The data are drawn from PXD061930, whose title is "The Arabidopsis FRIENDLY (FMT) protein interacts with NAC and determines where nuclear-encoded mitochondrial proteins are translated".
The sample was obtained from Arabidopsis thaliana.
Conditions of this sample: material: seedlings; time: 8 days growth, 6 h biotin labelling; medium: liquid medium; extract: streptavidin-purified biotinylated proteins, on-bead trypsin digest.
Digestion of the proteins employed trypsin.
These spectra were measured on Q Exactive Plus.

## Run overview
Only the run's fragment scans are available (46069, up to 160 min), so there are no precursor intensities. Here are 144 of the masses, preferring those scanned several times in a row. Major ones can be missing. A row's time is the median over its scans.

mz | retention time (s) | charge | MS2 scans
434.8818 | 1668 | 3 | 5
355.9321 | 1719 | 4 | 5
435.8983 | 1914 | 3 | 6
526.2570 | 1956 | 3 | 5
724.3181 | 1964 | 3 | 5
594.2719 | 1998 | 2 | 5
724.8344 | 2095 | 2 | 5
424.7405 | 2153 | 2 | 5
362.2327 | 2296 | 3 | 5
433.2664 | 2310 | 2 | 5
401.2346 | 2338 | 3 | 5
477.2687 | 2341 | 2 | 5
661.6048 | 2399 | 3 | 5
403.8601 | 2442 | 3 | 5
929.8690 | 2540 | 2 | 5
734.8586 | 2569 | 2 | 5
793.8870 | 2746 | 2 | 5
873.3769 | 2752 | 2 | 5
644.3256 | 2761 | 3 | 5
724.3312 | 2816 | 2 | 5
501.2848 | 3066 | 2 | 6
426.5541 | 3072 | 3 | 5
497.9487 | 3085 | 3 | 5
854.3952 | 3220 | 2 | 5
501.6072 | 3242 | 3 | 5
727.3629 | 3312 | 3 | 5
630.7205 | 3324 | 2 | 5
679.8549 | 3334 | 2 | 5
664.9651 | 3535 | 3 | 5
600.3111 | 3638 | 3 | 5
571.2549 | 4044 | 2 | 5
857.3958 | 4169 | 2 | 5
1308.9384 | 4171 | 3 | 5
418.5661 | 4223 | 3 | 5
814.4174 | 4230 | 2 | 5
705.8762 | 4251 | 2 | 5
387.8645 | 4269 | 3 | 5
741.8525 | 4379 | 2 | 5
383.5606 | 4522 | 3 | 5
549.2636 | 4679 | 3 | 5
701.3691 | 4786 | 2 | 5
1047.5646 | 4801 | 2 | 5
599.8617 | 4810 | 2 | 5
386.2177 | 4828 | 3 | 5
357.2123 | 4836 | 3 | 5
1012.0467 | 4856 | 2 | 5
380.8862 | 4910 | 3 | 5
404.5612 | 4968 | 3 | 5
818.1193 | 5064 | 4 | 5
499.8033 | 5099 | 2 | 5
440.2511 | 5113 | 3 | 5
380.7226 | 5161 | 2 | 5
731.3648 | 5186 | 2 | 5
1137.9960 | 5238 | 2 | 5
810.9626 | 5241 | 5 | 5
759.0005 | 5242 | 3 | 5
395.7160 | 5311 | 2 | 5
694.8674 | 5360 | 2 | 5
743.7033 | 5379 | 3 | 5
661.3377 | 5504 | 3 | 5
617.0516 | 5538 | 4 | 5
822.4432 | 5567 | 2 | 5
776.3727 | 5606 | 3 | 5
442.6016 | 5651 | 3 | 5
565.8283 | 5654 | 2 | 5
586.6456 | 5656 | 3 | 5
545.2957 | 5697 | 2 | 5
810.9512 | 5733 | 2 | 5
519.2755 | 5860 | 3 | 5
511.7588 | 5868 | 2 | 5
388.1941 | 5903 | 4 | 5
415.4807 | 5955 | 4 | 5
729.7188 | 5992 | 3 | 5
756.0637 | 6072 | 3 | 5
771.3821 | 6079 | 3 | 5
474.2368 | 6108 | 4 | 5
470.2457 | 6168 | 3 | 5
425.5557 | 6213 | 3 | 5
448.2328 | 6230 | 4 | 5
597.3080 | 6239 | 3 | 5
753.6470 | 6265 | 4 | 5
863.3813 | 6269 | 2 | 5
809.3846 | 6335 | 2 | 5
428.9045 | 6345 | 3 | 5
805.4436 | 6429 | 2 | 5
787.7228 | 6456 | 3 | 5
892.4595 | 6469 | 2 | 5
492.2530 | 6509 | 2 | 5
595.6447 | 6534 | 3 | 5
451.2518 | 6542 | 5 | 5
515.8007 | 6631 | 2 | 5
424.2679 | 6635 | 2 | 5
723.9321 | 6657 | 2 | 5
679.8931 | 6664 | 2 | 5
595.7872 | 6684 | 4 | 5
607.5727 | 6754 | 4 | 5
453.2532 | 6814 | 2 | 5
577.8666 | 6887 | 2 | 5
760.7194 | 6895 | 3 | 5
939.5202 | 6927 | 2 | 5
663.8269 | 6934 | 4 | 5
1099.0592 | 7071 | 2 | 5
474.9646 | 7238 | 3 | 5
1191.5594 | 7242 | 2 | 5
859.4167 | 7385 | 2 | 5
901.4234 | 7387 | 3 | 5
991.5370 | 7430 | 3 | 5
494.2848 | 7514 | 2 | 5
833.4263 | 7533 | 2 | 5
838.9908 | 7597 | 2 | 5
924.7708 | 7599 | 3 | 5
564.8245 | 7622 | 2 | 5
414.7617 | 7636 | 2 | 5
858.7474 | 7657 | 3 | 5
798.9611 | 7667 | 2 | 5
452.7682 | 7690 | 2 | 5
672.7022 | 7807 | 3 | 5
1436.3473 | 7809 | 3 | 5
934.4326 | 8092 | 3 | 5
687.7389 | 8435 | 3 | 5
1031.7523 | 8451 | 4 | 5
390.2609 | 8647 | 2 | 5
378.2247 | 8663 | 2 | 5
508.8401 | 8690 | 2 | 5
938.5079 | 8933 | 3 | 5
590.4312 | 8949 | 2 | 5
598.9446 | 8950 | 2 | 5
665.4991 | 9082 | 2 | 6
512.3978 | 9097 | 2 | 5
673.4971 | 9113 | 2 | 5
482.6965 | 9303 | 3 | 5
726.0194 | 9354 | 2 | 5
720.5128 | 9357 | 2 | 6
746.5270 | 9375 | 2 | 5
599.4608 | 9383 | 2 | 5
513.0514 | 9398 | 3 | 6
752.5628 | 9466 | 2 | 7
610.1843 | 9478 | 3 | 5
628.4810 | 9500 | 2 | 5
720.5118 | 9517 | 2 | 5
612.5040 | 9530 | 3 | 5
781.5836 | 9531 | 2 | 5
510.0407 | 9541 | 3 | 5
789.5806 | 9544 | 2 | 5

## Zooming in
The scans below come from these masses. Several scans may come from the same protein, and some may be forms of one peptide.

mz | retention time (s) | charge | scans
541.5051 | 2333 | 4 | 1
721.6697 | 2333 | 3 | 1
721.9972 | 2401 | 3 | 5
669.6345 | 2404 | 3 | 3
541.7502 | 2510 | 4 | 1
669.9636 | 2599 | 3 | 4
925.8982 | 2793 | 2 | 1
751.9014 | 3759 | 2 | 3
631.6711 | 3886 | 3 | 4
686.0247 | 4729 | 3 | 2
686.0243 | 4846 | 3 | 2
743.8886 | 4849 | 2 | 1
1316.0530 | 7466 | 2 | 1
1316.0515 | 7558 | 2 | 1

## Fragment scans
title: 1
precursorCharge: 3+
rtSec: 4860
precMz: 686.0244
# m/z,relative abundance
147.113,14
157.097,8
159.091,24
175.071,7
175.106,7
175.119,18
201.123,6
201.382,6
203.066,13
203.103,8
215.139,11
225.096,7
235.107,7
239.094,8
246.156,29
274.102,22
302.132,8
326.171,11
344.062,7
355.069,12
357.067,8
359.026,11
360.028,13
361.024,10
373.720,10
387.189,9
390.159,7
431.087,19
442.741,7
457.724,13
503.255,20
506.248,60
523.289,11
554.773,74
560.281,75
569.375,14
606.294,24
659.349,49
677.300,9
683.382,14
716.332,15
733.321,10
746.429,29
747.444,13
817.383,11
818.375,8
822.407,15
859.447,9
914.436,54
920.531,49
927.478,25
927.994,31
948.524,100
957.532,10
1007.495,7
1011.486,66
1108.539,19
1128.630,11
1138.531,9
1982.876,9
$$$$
Hits:
#1 TTPNRLPPAPPPTGSAYRY [strong]
Source protein: Dynamin-2A (DRP2A, Q9SE83)
Labelled peaks: 716.332 y6, 817.383 y7, 914.436 y8, 457.724 y8(2+), 1011.486 y9, 506.248 y9(2+), 1108.539 y10, 554.773 y10(2+), 927.478 y17(2+), 203.103 b2, 683.382 b6, 948.524 b9, 523.289 b10(2+), 175.106 a2, 920.531 a9, 235.107 int(AY)

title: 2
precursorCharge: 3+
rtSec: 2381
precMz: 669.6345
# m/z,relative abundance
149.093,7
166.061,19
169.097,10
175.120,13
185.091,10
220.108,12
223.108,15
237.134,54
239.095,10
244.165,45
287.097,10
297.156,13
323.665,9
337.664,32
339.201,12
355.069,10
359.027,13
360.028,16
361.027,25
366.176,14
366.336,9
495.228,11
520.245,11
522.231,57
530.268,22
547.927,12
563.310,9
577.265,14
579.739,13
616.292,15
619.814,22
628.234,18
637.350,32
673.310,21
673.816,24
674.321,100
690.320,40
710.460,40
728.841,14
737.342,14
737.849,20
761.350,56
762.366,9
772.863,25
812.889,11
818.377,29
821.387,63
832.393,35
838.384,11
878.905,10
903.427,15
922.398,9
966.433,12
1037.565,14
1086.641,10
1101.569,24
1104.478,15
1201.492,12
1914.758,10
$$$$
Hits:
#1 RYSDPAQNGDAASPGSGSNR [very strong]
Source protein: Dynamin-2A (DRP2A, Q9SE83)
Labelled peaks: 175.120 y1, 520.245 y5, 577.265 y6, 674.321 y7, 337.664 y7(2+), 761.350 y8, 832.393 y9, 903.427 y10, 522.231 b4, 690.320 b6, 818.377 b7, 495.228 b9(2+), 1104.478 b10, 579.739 b11-NH3(2+), 287.097 int(NGD), 297.156 int(PAQ)

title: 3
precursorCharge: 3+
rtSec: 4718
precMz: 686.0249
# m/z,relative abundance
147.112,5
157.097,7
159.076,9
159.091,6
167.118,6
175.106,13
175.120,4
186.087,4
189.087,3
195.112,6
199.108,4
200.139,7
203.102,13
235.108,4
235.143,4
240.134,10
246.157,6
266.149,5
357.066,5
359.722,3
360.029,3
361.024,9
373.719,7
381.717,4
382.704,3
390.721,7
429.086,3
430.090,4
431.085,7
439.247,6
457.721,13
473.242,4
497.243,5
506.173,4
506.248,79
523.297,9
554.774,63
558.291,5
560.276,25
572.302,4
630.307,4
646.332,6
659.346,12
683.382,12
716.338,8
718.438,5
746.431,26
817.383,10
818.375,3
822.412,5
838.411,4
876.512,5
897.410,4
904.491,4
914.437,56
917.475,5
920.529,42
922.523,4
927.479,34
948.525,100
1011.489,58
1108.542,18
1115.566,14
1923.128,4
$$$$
The same precursor as scan 1, but 2 min earlier. Shared peaks include scan 1's y7, y8, y8(2+), y9, y9(2+), y10, y10(2+) and y17(2+).
Hits:
#1 TTPNRLPPAPPPTGSAYRY [very strong]
Source protein: Dynamin-2A (DRP2A, Q9SE83)
Labelled peaks: 716.338 y6, 817.383 y7, 914.437 y8, 457.721 y8(2+), 1011.489 y9, 506.248 y9(2+), 1108.542 y10, 554.774 y10(2+), 927.479 y17(2+), 203.102 b2, 683.382 b6, 390.721 b7(2+), 439.247 b8(2+), 948.525 b9, 523.297 b10(2+), 897.410 y8-NH3, 497.243 y9-H2O(2+), 630.307 y12-NH3(2+), 381.717 b7-H2O(2+), 175.106 a2, 920.529 a9, 159.076 int(TG), 167.118 int(PP-CO), 195.112 int(PP), 199.108 int(TP), 235.108 int(AY), 266.149 int(PPA)

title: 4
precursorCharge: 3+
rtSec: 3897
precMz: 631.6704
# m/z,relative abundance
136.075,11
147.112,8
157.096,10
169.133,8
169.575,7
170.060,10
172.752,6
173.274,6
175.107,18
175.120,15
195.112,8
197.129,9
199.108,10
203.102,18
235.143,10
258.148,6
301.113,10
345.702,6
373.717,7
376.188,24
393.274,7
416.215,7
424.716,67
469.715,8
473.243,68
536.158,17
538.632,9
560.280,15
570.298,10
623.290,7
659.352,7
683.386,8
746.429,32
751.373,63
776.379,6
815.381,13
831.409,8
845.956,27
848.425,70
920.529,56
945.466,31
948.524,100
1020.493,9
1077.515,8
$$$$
Compared with scan 1, this peptide measures about 163.06 Da lighter. Recurring here: scan 1's b2, b6 and b9. Shifted by that mass, divided by the ion's charge: scan 1's y8 to 751.373 (y7 here), y8(2+) to 376.188 (y7(2+) here), y9 to 848.425 (y8 here), y9(2+) to 424.716 (y8(2+) here), y10(2+) to 473.243 (y9(2+) here).
Hits:
#1 TTPNRLPPAPPPTGSAYR [strong]
Source protein: Dynamin-2A (DRP2A, Q9SE83)
Labelled peaks: 175.120 y1, 751.373 y7, 376.188 y7(2+), 848.425 y8, 424.716 y8(2+), 473.243 y9(2+), 845.956 y16(2+), 203.102 b2, 570.298 b5, 683.386 b6, 948.524 b9, 175.107 a2, 920.529 a9, 195.112 int(PP), 199.108 int(TP), 136.075 imm(Y)

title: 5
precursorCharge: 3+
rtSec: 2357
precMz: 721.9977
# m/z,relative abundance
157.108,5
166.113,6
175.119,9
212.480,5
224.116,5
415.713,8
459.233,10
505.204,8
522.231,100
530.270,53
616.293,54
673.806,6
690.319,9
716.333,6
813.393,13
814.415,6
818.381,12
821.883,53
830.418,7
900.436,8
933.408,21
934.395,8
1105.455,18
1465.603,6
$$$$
Relative to scan 2, this peptide measures about 157.09 Da heavier. Shared peaks include that scan's b4, b6, b7 and y1.
Hits:
#1 RYSDPAQN[Deamidated]GDAASPGSGSNRR [strong]
Source protein: Dynamin-2A (DRP2A, Q9SE83)
Labelled peaks: 175.119 y1, 166.113 y2(2+), 830.418 y8, 415.713 y8(2+), 459.233 y9(2+), 530.270 y11(2+), 616.293 y13(2+), 673.806 y14(2+), 821.883 y17(2+), 522.231 b4, 690.319 b6, 818.381 b7, 933.408 b8, 1105.455 b10, 157.108 y1-H2O, 813.393 y8-NH3, 900.436 y9-NH3, 505.204 b4-NH3

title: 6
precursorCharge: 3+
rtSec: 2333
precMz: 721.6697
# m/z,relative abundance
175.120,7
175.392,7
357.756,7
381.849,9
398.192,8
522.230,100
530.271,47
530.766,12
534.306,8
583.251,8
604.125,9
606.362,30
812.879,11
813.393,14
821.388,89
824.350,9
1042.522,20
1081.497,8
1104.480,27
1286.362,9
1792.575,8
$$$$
Compared with scan 5, the neutral mass is about 0.98 Da lighter. The peaks in common include scan 5's b4, y1 and y11(2+). Moved by the same mass, divided by the ion's charge: that scan's b10 to 1104.480, y17(2+) to 821.388.
Hits:
#1 RYSDPAQNGDAASPGSGSNRR [weak]
Source protein: Dynamin-2A (DRP2A, Q9SE83), if the peptide is right
Labelled peaks: 175.120 y1, 530.271 y11(2+), 821.388 y17(2+), 522.230 b4, 1104.480 b10, 813.393 y8-NH3, 1042.522 y11-NH3, 812.879 y17-NH3(2+), 583.251 int(PAQNGD)

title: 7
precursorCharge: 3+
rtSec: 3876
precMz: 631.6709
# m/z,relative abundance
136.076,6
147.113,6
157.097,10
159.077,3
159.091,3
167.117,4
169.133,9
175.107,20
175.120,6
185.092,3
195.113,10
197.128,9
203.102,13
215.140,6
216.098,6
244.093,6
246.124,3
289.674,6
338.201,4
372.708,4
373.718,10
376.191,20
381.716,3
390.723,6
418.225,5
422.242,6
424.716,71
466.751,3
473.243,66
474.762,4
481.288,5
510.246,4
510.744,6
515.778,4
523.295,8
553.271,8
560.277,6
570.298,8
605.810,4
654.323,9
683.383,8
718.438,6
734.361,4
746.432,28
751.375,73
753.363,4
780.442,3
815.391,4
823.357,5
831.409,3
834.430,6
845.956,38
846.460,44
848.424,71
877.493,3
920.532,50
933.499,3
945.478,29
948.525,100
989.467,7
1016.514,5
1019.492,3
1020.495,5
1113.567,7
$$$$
The same precursor as scan 4 and at about the same time. Recurring here: scan 4's b9, y1, y7, y7(2+), y8, y8(2+), y9(2+) and y16(2+).
Hits:
#1 TTPNRLPPAPPPTGSAYR [very strong]
Source protein: Dynamin-2A (DRP2A, Q9SE83)
Labelled peaks: 175.120 y1, 553.271 y5, 654.323 y6, 751.375 y7, 376.191 y7(2+), 848.424 y8, 424.716 y8(2+), 945.478 y9, 473.243 y9(2+), 1016.514 y10, 1113.567 y11, 605.810 y12(2+), 845.956 y16(2+), 203.102 b2, 570.298 b5, 683.383 b6, 780.442 b7, 390.723 b7(2+), 877.493 b8, 948.525 b9, 474.762 b9(2+), 523.295 b10(2+), 831.409 y8-NH3, 185.092 b2-H2O, 381.716 b7-H2O(2+), 175.107 a2, 920.532 a9, 159.077 int(TG), 167.117 int(PP-CO), 195.113 int(PP), 216.098 int(GSA), 481.288 int(PNRL), 136.076 imm(Y), 846.460 y16(2+)+i

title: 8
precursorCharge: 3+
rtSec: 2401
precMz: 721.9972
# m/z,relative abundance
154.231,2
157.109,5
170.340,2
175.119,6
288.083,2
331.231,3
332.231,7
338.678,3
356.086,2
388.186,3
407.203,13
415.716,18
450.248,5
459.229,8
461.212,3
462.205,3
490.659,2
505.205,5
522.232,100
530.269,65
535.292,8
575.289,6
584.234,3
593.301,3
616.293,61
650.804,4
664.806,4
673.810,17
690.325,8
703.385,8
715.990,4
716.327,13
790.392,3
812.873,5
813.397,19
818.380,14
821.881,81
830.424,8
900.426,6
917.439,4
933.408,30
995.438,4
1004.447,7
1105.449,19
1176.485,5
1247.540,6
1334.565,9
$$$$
Same precursor as scan 5. Recurring here: scan 5's y1, y8, y8(2+), y9(2+), y11(2+), y13(2+), y14(2+) and y17(2+).
Hits:
#1 RYSDPAQN[Deamidated]GDAASPGSGSNRR [very strong]
Source protein: Dynamin-2A (DRP2A, Q9SE83)
Labelled peaks: 175.119 y1, 338.678 y6(2+), 830.424 y8, 415.716 y8(2+), 459.229 y9(2+), 530.269 y11(2+), 616.293 y13(2+), 673.810 y14(2+), 821.881 y17(2+), 1004.447 y20(2+), 407.203 b3, 522.232 b4, 690.325 b6, 818.380 b7, 933.408 b8, 1105.449 b10, 1176.485 b11, 1247.540 b12, 1334.565 b13, 995.438 b20(2+), 157.109 y1-H2O, 813.397 y8-NH3, 900.426 y9-NH3, 664.806 y14-H2O(2+), 812.873 y17-H2O(2+), 505.205 b4-NH3, 715.990 parent-H2O(3+), 716.327 parent-NH3(3+), 288.083 int(N[Deamidated]GD), 584.234 int(PAQN[Deamidated]GD)

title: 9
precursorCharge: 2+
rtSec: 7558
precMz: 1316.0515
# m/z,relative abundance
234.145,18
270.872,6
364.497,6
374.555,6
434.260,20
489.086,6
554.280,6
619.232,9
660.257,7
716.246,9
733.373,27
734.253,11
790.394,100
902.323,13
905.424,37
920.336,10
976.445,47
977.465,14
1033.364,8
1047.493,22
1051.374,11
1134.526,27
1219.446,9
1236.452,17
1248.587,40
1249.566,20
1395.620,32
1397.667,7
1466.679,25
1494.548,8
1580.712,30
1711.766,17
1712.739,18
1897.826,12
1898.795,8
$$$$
Hits:
#1 ASGGSSGDDWMNAFNSAAN[Deamidated]GPSDSLSK [very strong]
Source protein: Dynamin-2A (DRP2A, Q9SE83)
Labelled peaks: 234.145 y2, 434.260 y4, 733.373 y7, 790.394 y8, 905.424 y9, 976.445 y10, 1047.493 y11, 1134.526 y12, 1248.587 y13, 1395.620 y14, 1466.679 y15, 1580.712 y16, 1711.766 y17, 1897.826 y18, 619.232 b8, 734.253 b9, 920.336 b10, 1051.374 b11, 1236.452 b13, 716.246 b9-H2O, 902.323 b10-H2O, 1033.364 b11-H2O, 1219.446 b13-NH3

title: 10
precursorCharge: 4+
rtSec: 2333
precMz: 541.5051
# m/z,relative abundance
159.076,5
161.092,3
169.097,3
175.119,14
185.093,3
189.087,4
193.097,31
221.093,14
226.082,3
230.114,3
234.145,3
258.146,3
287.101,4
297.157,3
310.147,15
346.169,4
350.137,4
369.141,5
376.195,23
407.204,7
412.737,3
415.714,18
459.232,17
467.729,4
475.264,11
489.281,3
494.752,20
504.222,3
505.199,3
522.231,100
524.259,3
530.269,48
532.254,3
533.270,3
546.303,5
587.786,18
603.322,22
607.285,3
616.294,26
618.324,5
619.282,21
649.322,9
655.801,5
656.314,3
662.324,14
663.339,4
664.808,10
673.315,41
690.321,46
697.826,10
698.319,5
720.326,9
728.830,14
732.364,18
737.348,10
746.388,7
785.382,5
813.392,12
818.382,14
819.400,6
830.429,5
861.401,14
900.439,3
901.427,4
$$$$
Against scan 8, the neutral mass is about 0.98 Da lighter. The peaks in common include that scan's b6, b7, y1, y8, y8(2+), y9(2+), y11(2+) and y13(2+). Moved by the same mass, divided by the ion's charge: scan 8's y14(2+) to 673.315.
Hits:
#1 RYSDPAQNGDAASPGSGSNRR [very strong]
Source protein: Dynamin-2A (DRP2A, Q9SE83)
Labelled peaks: 175.119 y1, 830.429 y8, 415.714 y8(2+), 459.232 y9(2+), 494.752 y10(2+), 530.269 y11(2+), 587.786 y12(2+), 616.294 y13(2+), 673.315 y14(2+), 737.348 y15(2+), 407.204 b3, 522.231 b4, 619.282 b5, 310.147 b5(2+), 690.321 b6, 818.382 b7, 813.392 y8-NH3, 900.439 y9-NH3, 607.285 y13-H2O(2+), 664.808 y14-NH3(2+), 728.830 y15-NH3(2+), 504.222 b4-H2O, 662.324 a6, 159.076 int(AS), 169.097 int(PA), 185.093 int(SP), 230.114 int(AAS), 287.101 int(NGD), 297.157 int(PAQ)

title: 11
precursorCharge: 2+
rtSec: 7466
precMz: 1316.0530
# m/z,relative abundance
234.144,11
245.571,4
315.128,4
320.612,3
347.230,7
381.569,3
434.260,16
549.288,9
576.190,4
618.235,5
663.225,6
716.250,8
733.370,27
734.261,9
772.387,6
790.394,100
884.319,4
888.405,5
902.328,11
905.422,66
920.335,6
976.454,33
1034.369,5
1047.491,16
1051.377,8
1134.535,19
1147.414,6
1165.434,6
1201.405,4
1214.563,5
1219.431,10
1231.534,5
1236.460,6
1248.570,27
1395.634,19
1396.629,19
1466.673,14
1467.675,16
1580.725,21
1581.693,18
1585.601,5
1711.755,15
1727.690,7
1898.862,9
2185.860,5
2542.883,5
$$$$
The same precursor as scan 9, but 2 min earlier. Shared peaks include scan 9's y10, y11, y12, y13, y14, y15, y16 and y17.
Hits:
#1 ASGGSSGDDWMNAFNSAAN[Deamidated]GPSDSLSK [very strong]
Source protein: Dynamin-2A (DRP2A, Q9SE83)
Labelled peaks: 234.144 y2, 347.230 y3, 434.260 y4, 549.288 y5, 733.370 y7, 790.394 y8, 905.422 y9, 976.454 y10, 1047.491 y11, 1134.535 y12, 1248.570 y13, 1395.634 y14, 1466.673 y15, 1580.725 y16, 1711.755 y17, 734.261 b9, 920.335 b10, 1051.377 b11, 1165.434 b12, 1236.460 b13, 772.387 y8-H2O, 888.405 y9-NH3, 1231.534 y13-NH3, 716.250 b9-H2O, 902.328 b10-H2O, 1147.414 b12-H2O, 1219.431 b13-NH3, 315.128 int(AAN[Deamidated]G), 1396.629 y14+i, 1467.675 y15+i

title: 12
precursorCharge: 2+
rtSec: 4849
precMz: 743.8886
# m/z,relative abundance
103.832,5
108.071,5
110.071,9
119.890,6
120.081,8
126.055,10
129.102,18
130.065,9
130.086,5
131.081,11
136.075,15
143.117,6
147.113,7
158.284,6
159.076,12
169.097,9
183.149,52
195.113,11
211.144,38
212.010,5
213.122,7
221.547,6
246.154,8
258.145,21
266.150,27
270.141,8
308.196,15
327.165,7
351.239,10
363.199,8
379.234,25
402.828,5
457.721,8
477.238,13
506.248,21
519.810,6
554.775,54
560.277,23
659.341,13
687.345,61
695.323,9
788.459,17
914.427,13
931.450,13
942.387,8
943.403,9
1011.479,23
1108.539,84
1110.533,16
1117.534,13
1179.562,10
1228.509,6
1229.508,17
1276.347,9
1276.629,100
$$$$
Compared with scan 1, the neutral mass is about 569.29 Da lighter. Shared peaks include scan 1's y8, y8(2+), y9, y9(2+), y10 and y10(2+). Moved by the same mass: scan 1's b9 to 379.234 (b4 here).
Hits:
#1 LPPAPPPTGSAYRY [strong]
Source protein: Dynamin-2A (DRP2A, Q9SE83)
Labelled peaks: 914.427 y8, 457.721 y8(2+), 1011.479 y9, 506.248 y9(2+), 1108.539 y10, 554.775 y10(2+), 1179.562 y11, 1276.629 y12, 687.345 y13(2+), 211.144 b2, 308.196 b3, 379.234 b4, 183.149 a2, 351.239 a4, 131.081 int(TG-CO), 159.076 int(TG), 169.097 int(PA), 195.113 int(PP), 266.150 int(PPA), 363.199 int(PPAP), 136.075 imm(Y)

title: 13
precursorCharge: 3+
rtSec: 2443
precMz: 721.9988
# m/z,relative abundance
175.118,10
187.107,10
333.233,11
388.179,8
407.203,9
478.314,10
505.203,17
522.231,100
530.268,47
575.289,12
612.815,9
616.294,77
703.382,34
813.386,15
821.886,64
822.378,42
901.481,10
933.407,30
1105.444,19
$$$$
The same precursor as scan 5. Recurring here: scan 5's b4, b8, b10, y1, y11(2+), y13(2+) and y17(2+).
Hits:
#1 RYSDPAQN[Deamidated]GDAASPGSGSNRR [strong]
Source protein: Dynamin-2A (DRP2A, Q9SE83)
Labelled peaks: 175.118 y1, 530.268 y11(2+), 616.294 y13(2+), 821.886 y17(2+), 407.203 b3, 522.231 b4, 933.407 b8, 1105.444 b10, 813.386 y8-NH3, 505.203 b4-NH3

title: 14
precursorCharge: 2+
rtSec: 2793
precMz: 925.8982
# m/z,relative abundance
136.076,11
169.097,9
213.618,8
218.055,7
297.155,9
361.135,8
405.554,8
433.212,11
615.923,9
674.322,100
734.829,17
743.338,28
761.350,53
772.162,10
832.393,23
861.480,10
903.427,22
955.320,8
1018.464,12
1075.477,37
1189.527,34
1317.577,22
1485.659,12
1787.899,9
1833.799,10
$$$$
Compared with scan 2, the neutral mass is about 156.10 Da lighter. The peaks in common include scan 2's y7, y8, y9 and y10.
Hits:
#1 YSDPAQNGDAASPGSGSNR [very strong]
Source protein: Dynamin-2A (DRP2A, Q9SE83)
Labelled peaks: 433.212 y4, 674.322 y7, 761.350 y8, 832.393 y9, 903.427 y10, 1018.464 y11, 1075.477 y12, 1189.527 y13, 1317.577 y14, 1485.659 y16, 743.338 y16(2+), 734.829 y16-NH3(2+), 169.097 int(PA), 297.155 int(PAQ), 136.076 imm(Y)

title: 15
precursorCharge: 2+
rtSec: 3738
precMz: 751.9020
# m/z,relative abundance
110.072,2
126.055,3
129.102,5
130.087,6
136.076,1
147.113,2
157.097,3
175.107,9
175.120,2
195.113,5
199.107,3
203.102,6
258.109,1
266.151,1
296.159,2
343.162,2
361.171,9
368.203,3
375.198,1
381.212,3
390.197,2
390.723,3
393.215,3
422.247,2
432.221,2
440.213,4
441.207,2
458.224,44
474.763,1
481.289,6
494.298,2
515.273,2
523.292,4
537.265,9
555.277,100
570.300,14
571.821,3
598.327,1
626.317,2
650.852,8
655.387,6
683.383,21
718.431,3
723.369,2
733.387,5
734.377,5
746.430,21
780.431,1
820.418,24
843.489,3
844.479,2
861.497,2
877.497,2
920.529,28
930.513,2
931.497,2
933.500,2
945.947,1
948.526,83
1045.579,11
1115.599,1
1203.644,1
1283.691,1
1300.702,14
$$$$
Compared with scan 4, this peptide measures about 390.20 Da lighter. Shared peaks include that scan's b2, b5, b6 and b9. Moved by the same mass, divided by the ion's charge: that scan's y7 to 361.171 (y4 here), y8 to 458.224 (y5 here), y16(2+) to 650.852 (y13(2+) here).
Hits:
#1 TTPNRLPPAPPPTGS [very strong]
Source protein: Dynamin-2A (DRP2A, Q9SE83)
Labelled peaks: 361.171 y4, 458.224 y5, 555.277 y6, 626.317 y7, 723.369 y8, 820.418 y9, 933.500 y10, 1203.644 y12, 1300.702 y13, 650.852 y13(2+), 203.102 b2, 570.300 b5, 683.383 b6, 780.431 b7, 390.723 b7(2+), 877.497 b8, 948.526 b9, 474.763 b9(2+), 1045.579 b10, 523.292 b10(2+), 571.821 b11(2+), 343.162 y4-H2O, 440.213 y5-H2O, 537.265 y6-H2O, 930.513 b9-H2O, 931.497 b9-NH3, 175.107 a2, 655.387 a6, 920.529 a9, 195.113 int(PP), 199.107 int(TP), 266.151 int(PPA), 296.159 int(PPT), 368.203 int(PNR), 393.215 int(PPPT), 481.289 int(PNRL)

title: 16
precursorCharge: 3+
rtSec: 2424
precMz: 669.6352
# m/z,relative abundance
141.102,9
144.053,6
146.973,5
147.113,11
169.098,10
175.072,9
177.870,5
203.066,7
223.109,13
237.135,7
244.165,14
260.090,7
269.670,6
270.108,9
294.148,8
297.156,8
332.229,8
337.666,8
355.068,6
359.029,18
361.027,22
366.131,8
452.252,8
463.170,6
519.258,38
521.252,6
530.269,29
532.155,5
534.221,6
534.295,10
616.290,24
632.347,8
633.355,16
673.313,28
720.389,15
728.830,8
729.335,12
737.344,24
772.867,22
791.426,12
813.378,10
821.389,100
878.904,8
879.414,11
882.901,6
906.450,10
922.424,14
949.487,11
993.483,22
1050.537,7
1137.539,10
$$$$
Compared with scan 10, the neutral mass is about 156.11 Da lighter. The peaks in common include scan 10's y11(2+), y13(2+), y14(2+) and y15(2+). Shifted by that mass: that scan's b4 to 366.131 (b3 here), b6 to 534.221 (b5 here).
Hits:
#1 YSDPAQNGDAASPGSGSNRR [strong]
Source protein: Dynamin-2A (DRP2A, Q9SE83)
Labelled peaks: 530.269 y11(2+), 616.290 y13(2+), 673.313 y14(2+), 737.344 y15(2+), 772.867 y16(2+), 821.389 y17(2+), 878.904 y18(2+), 922.424 y19(2+), 366.131 b3, 534.221 b5, 728.830 y15-NH3(2+), 223.109 a2, 141.102 int(PA-CO), 169.098 int(PA), 175.072 int(SD-CO), 203.066 int(SD), 297.156 int(PAQ), 729.335 y15-NH3(2+)+i

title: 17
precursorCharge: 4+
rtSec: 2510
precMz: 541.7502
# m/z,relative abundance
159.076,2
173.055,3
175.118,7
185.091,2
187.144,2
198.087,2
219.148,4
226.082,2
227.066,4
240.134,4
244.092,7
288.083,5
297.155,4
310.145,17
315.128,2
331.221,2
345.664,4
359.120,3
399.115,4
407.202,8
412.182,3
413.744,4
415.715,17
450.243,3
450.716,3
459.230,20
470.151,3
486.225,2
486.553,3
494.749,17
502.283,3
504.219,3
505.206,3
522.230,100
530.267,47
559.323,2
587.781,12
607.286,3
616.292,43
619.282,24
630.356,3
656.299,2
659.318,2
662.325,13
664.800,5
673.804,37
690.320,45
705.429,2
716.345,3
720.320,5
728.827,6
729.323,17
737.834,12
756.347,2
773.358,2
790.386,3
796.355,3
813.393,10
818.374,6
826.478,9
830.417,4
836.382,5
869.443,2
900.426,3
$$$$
The same neutral mass as scan 5, in a different charge state, but 3 min later. Recurring here: that scan's b7, y1, y8, y8(2+), y9(2+), y11(2+), y13(2+) and y14(2+).
Hits:
#1 RYSDPAQN[Deamidated]GDAASPGSGSNRR [very strong]
Source protein: Dynamin-2A (DRP2A, Q9SE83)
Labelled peaks: 175.118 y1, 331.221 y2, 830.417 y8, 415.715 y8(2+), 459.230 y9(2+), 494.749 y10(2+), 530.267 y11(2+), 587.781 y12(2+), 616.292 y13(2+), 673.804 y14(2+), 737.834 y15(2+), 773.358 y16(2+), 407.202 b3, 522.230 b4, 619.282 b5, 310.145 b5(2+), 690.320 b6, 345.664 b6(2+), 818.374 b7, 659.318 y6-NH3, 716.345 y7-NH3, 813.393 y8-NH3, 900.426 y9-NH3, 450.716 y9-NH3(2+), 607.286 y13-H2O(2+), 664.800 y14-H2O(2+), 728.827 y15-H2O(2+), 729.323 y15-NH3(2+), 504.219 b4-H2O, 505.206 b4-NH3, 662.325 a6, 790.386 a7, 159.076 int(AS), 173.055 int(N[Deamidated]G), 185.091 int(SP), 244.092 int(QN[Deamidated]), 288.083 int(N[Deamidated]GD), 297.155 int(PAQ), 315.128 int(AQN[Deamidated]), 359.120 int(N[Deamidated]GDA), 412.182 int(DPAQ)

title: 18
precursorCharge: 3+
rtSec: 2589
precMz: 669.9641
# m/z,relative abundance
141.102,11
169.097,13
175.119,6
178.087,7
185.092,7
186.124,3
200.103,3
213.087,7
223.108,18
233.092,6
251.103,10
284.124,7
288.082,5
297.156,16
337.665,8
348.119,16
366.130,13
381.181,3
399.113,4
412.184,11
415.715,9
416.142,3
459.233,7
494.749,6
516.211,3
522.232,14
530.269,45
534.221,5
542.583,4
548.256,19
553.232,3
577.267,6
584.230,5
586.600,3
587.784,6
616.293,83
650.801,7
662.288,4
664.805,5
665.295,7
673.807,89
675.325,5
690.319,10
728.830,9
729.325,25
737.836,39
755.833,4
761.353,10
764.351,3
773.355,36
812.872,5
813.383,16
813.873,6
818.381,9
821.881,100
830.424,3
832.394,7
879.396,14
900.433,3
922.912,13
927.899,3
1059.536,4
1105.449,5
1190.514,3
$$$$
Hits: unidentified

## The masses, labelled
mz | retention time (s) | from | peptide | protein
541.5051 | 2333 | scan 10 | RYSDPAQNGDAASPGSGSNRR | DRP2A
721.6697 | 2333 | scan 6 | RYSDPAQNGDAASPGSGSNRR (uncertain) | DRP2A, if the peptide is right
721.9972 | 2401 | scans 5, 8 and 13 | RYSDPAQN[Deamidated]GDAASPGSGSNRR | DRP2A
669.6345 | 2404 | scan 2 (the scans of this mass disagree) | RYSDPAQNGDAASPGSGSNR | DRP2A
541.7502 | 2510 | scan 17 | RYSDPAQN[Deamidated]GDAASPGSGSNRR | DRP2A
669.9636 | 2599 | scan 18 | unknown | -
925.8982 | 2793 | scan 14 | YSDPAQNGDAASPGSGSNR | DRP2A
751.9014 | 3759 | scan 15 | TTPNRLPPAPPPTGS | DRP2A
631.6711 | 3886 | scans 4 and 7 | TTPNRLPPAPPPTGSAYR | DRP2A
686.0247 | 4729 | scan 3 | TTPNRLPPAPPPTGSAYRY | DRP2A
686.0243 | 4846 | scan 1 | TTPNRLPPAPPPTGSAYRY | DRP2A
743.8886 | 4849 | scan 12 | LPPAPPPTGSAYRY | DRP2A
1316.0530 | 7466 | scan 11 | ASGGSSGDDWMNAFNSAAN[Deamidated]GPSDSLSK | DRP2A
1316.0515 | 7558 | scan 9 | ASGGSSGDDWMNAFNSAAN[Deamidated]GPSDSLSK | DRP2A

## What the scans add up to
- Scans 1, 2, 3, 4, 5, 7, 8, 9, 10, 11, 12, 13, 14, 15, 16 and 17: 9 peptides of Dynamin-2A (DRP2A, Q9SE83). These scans cover residues 840-866 and 875-914 of its 914 residues. Scan 6 may belong here too.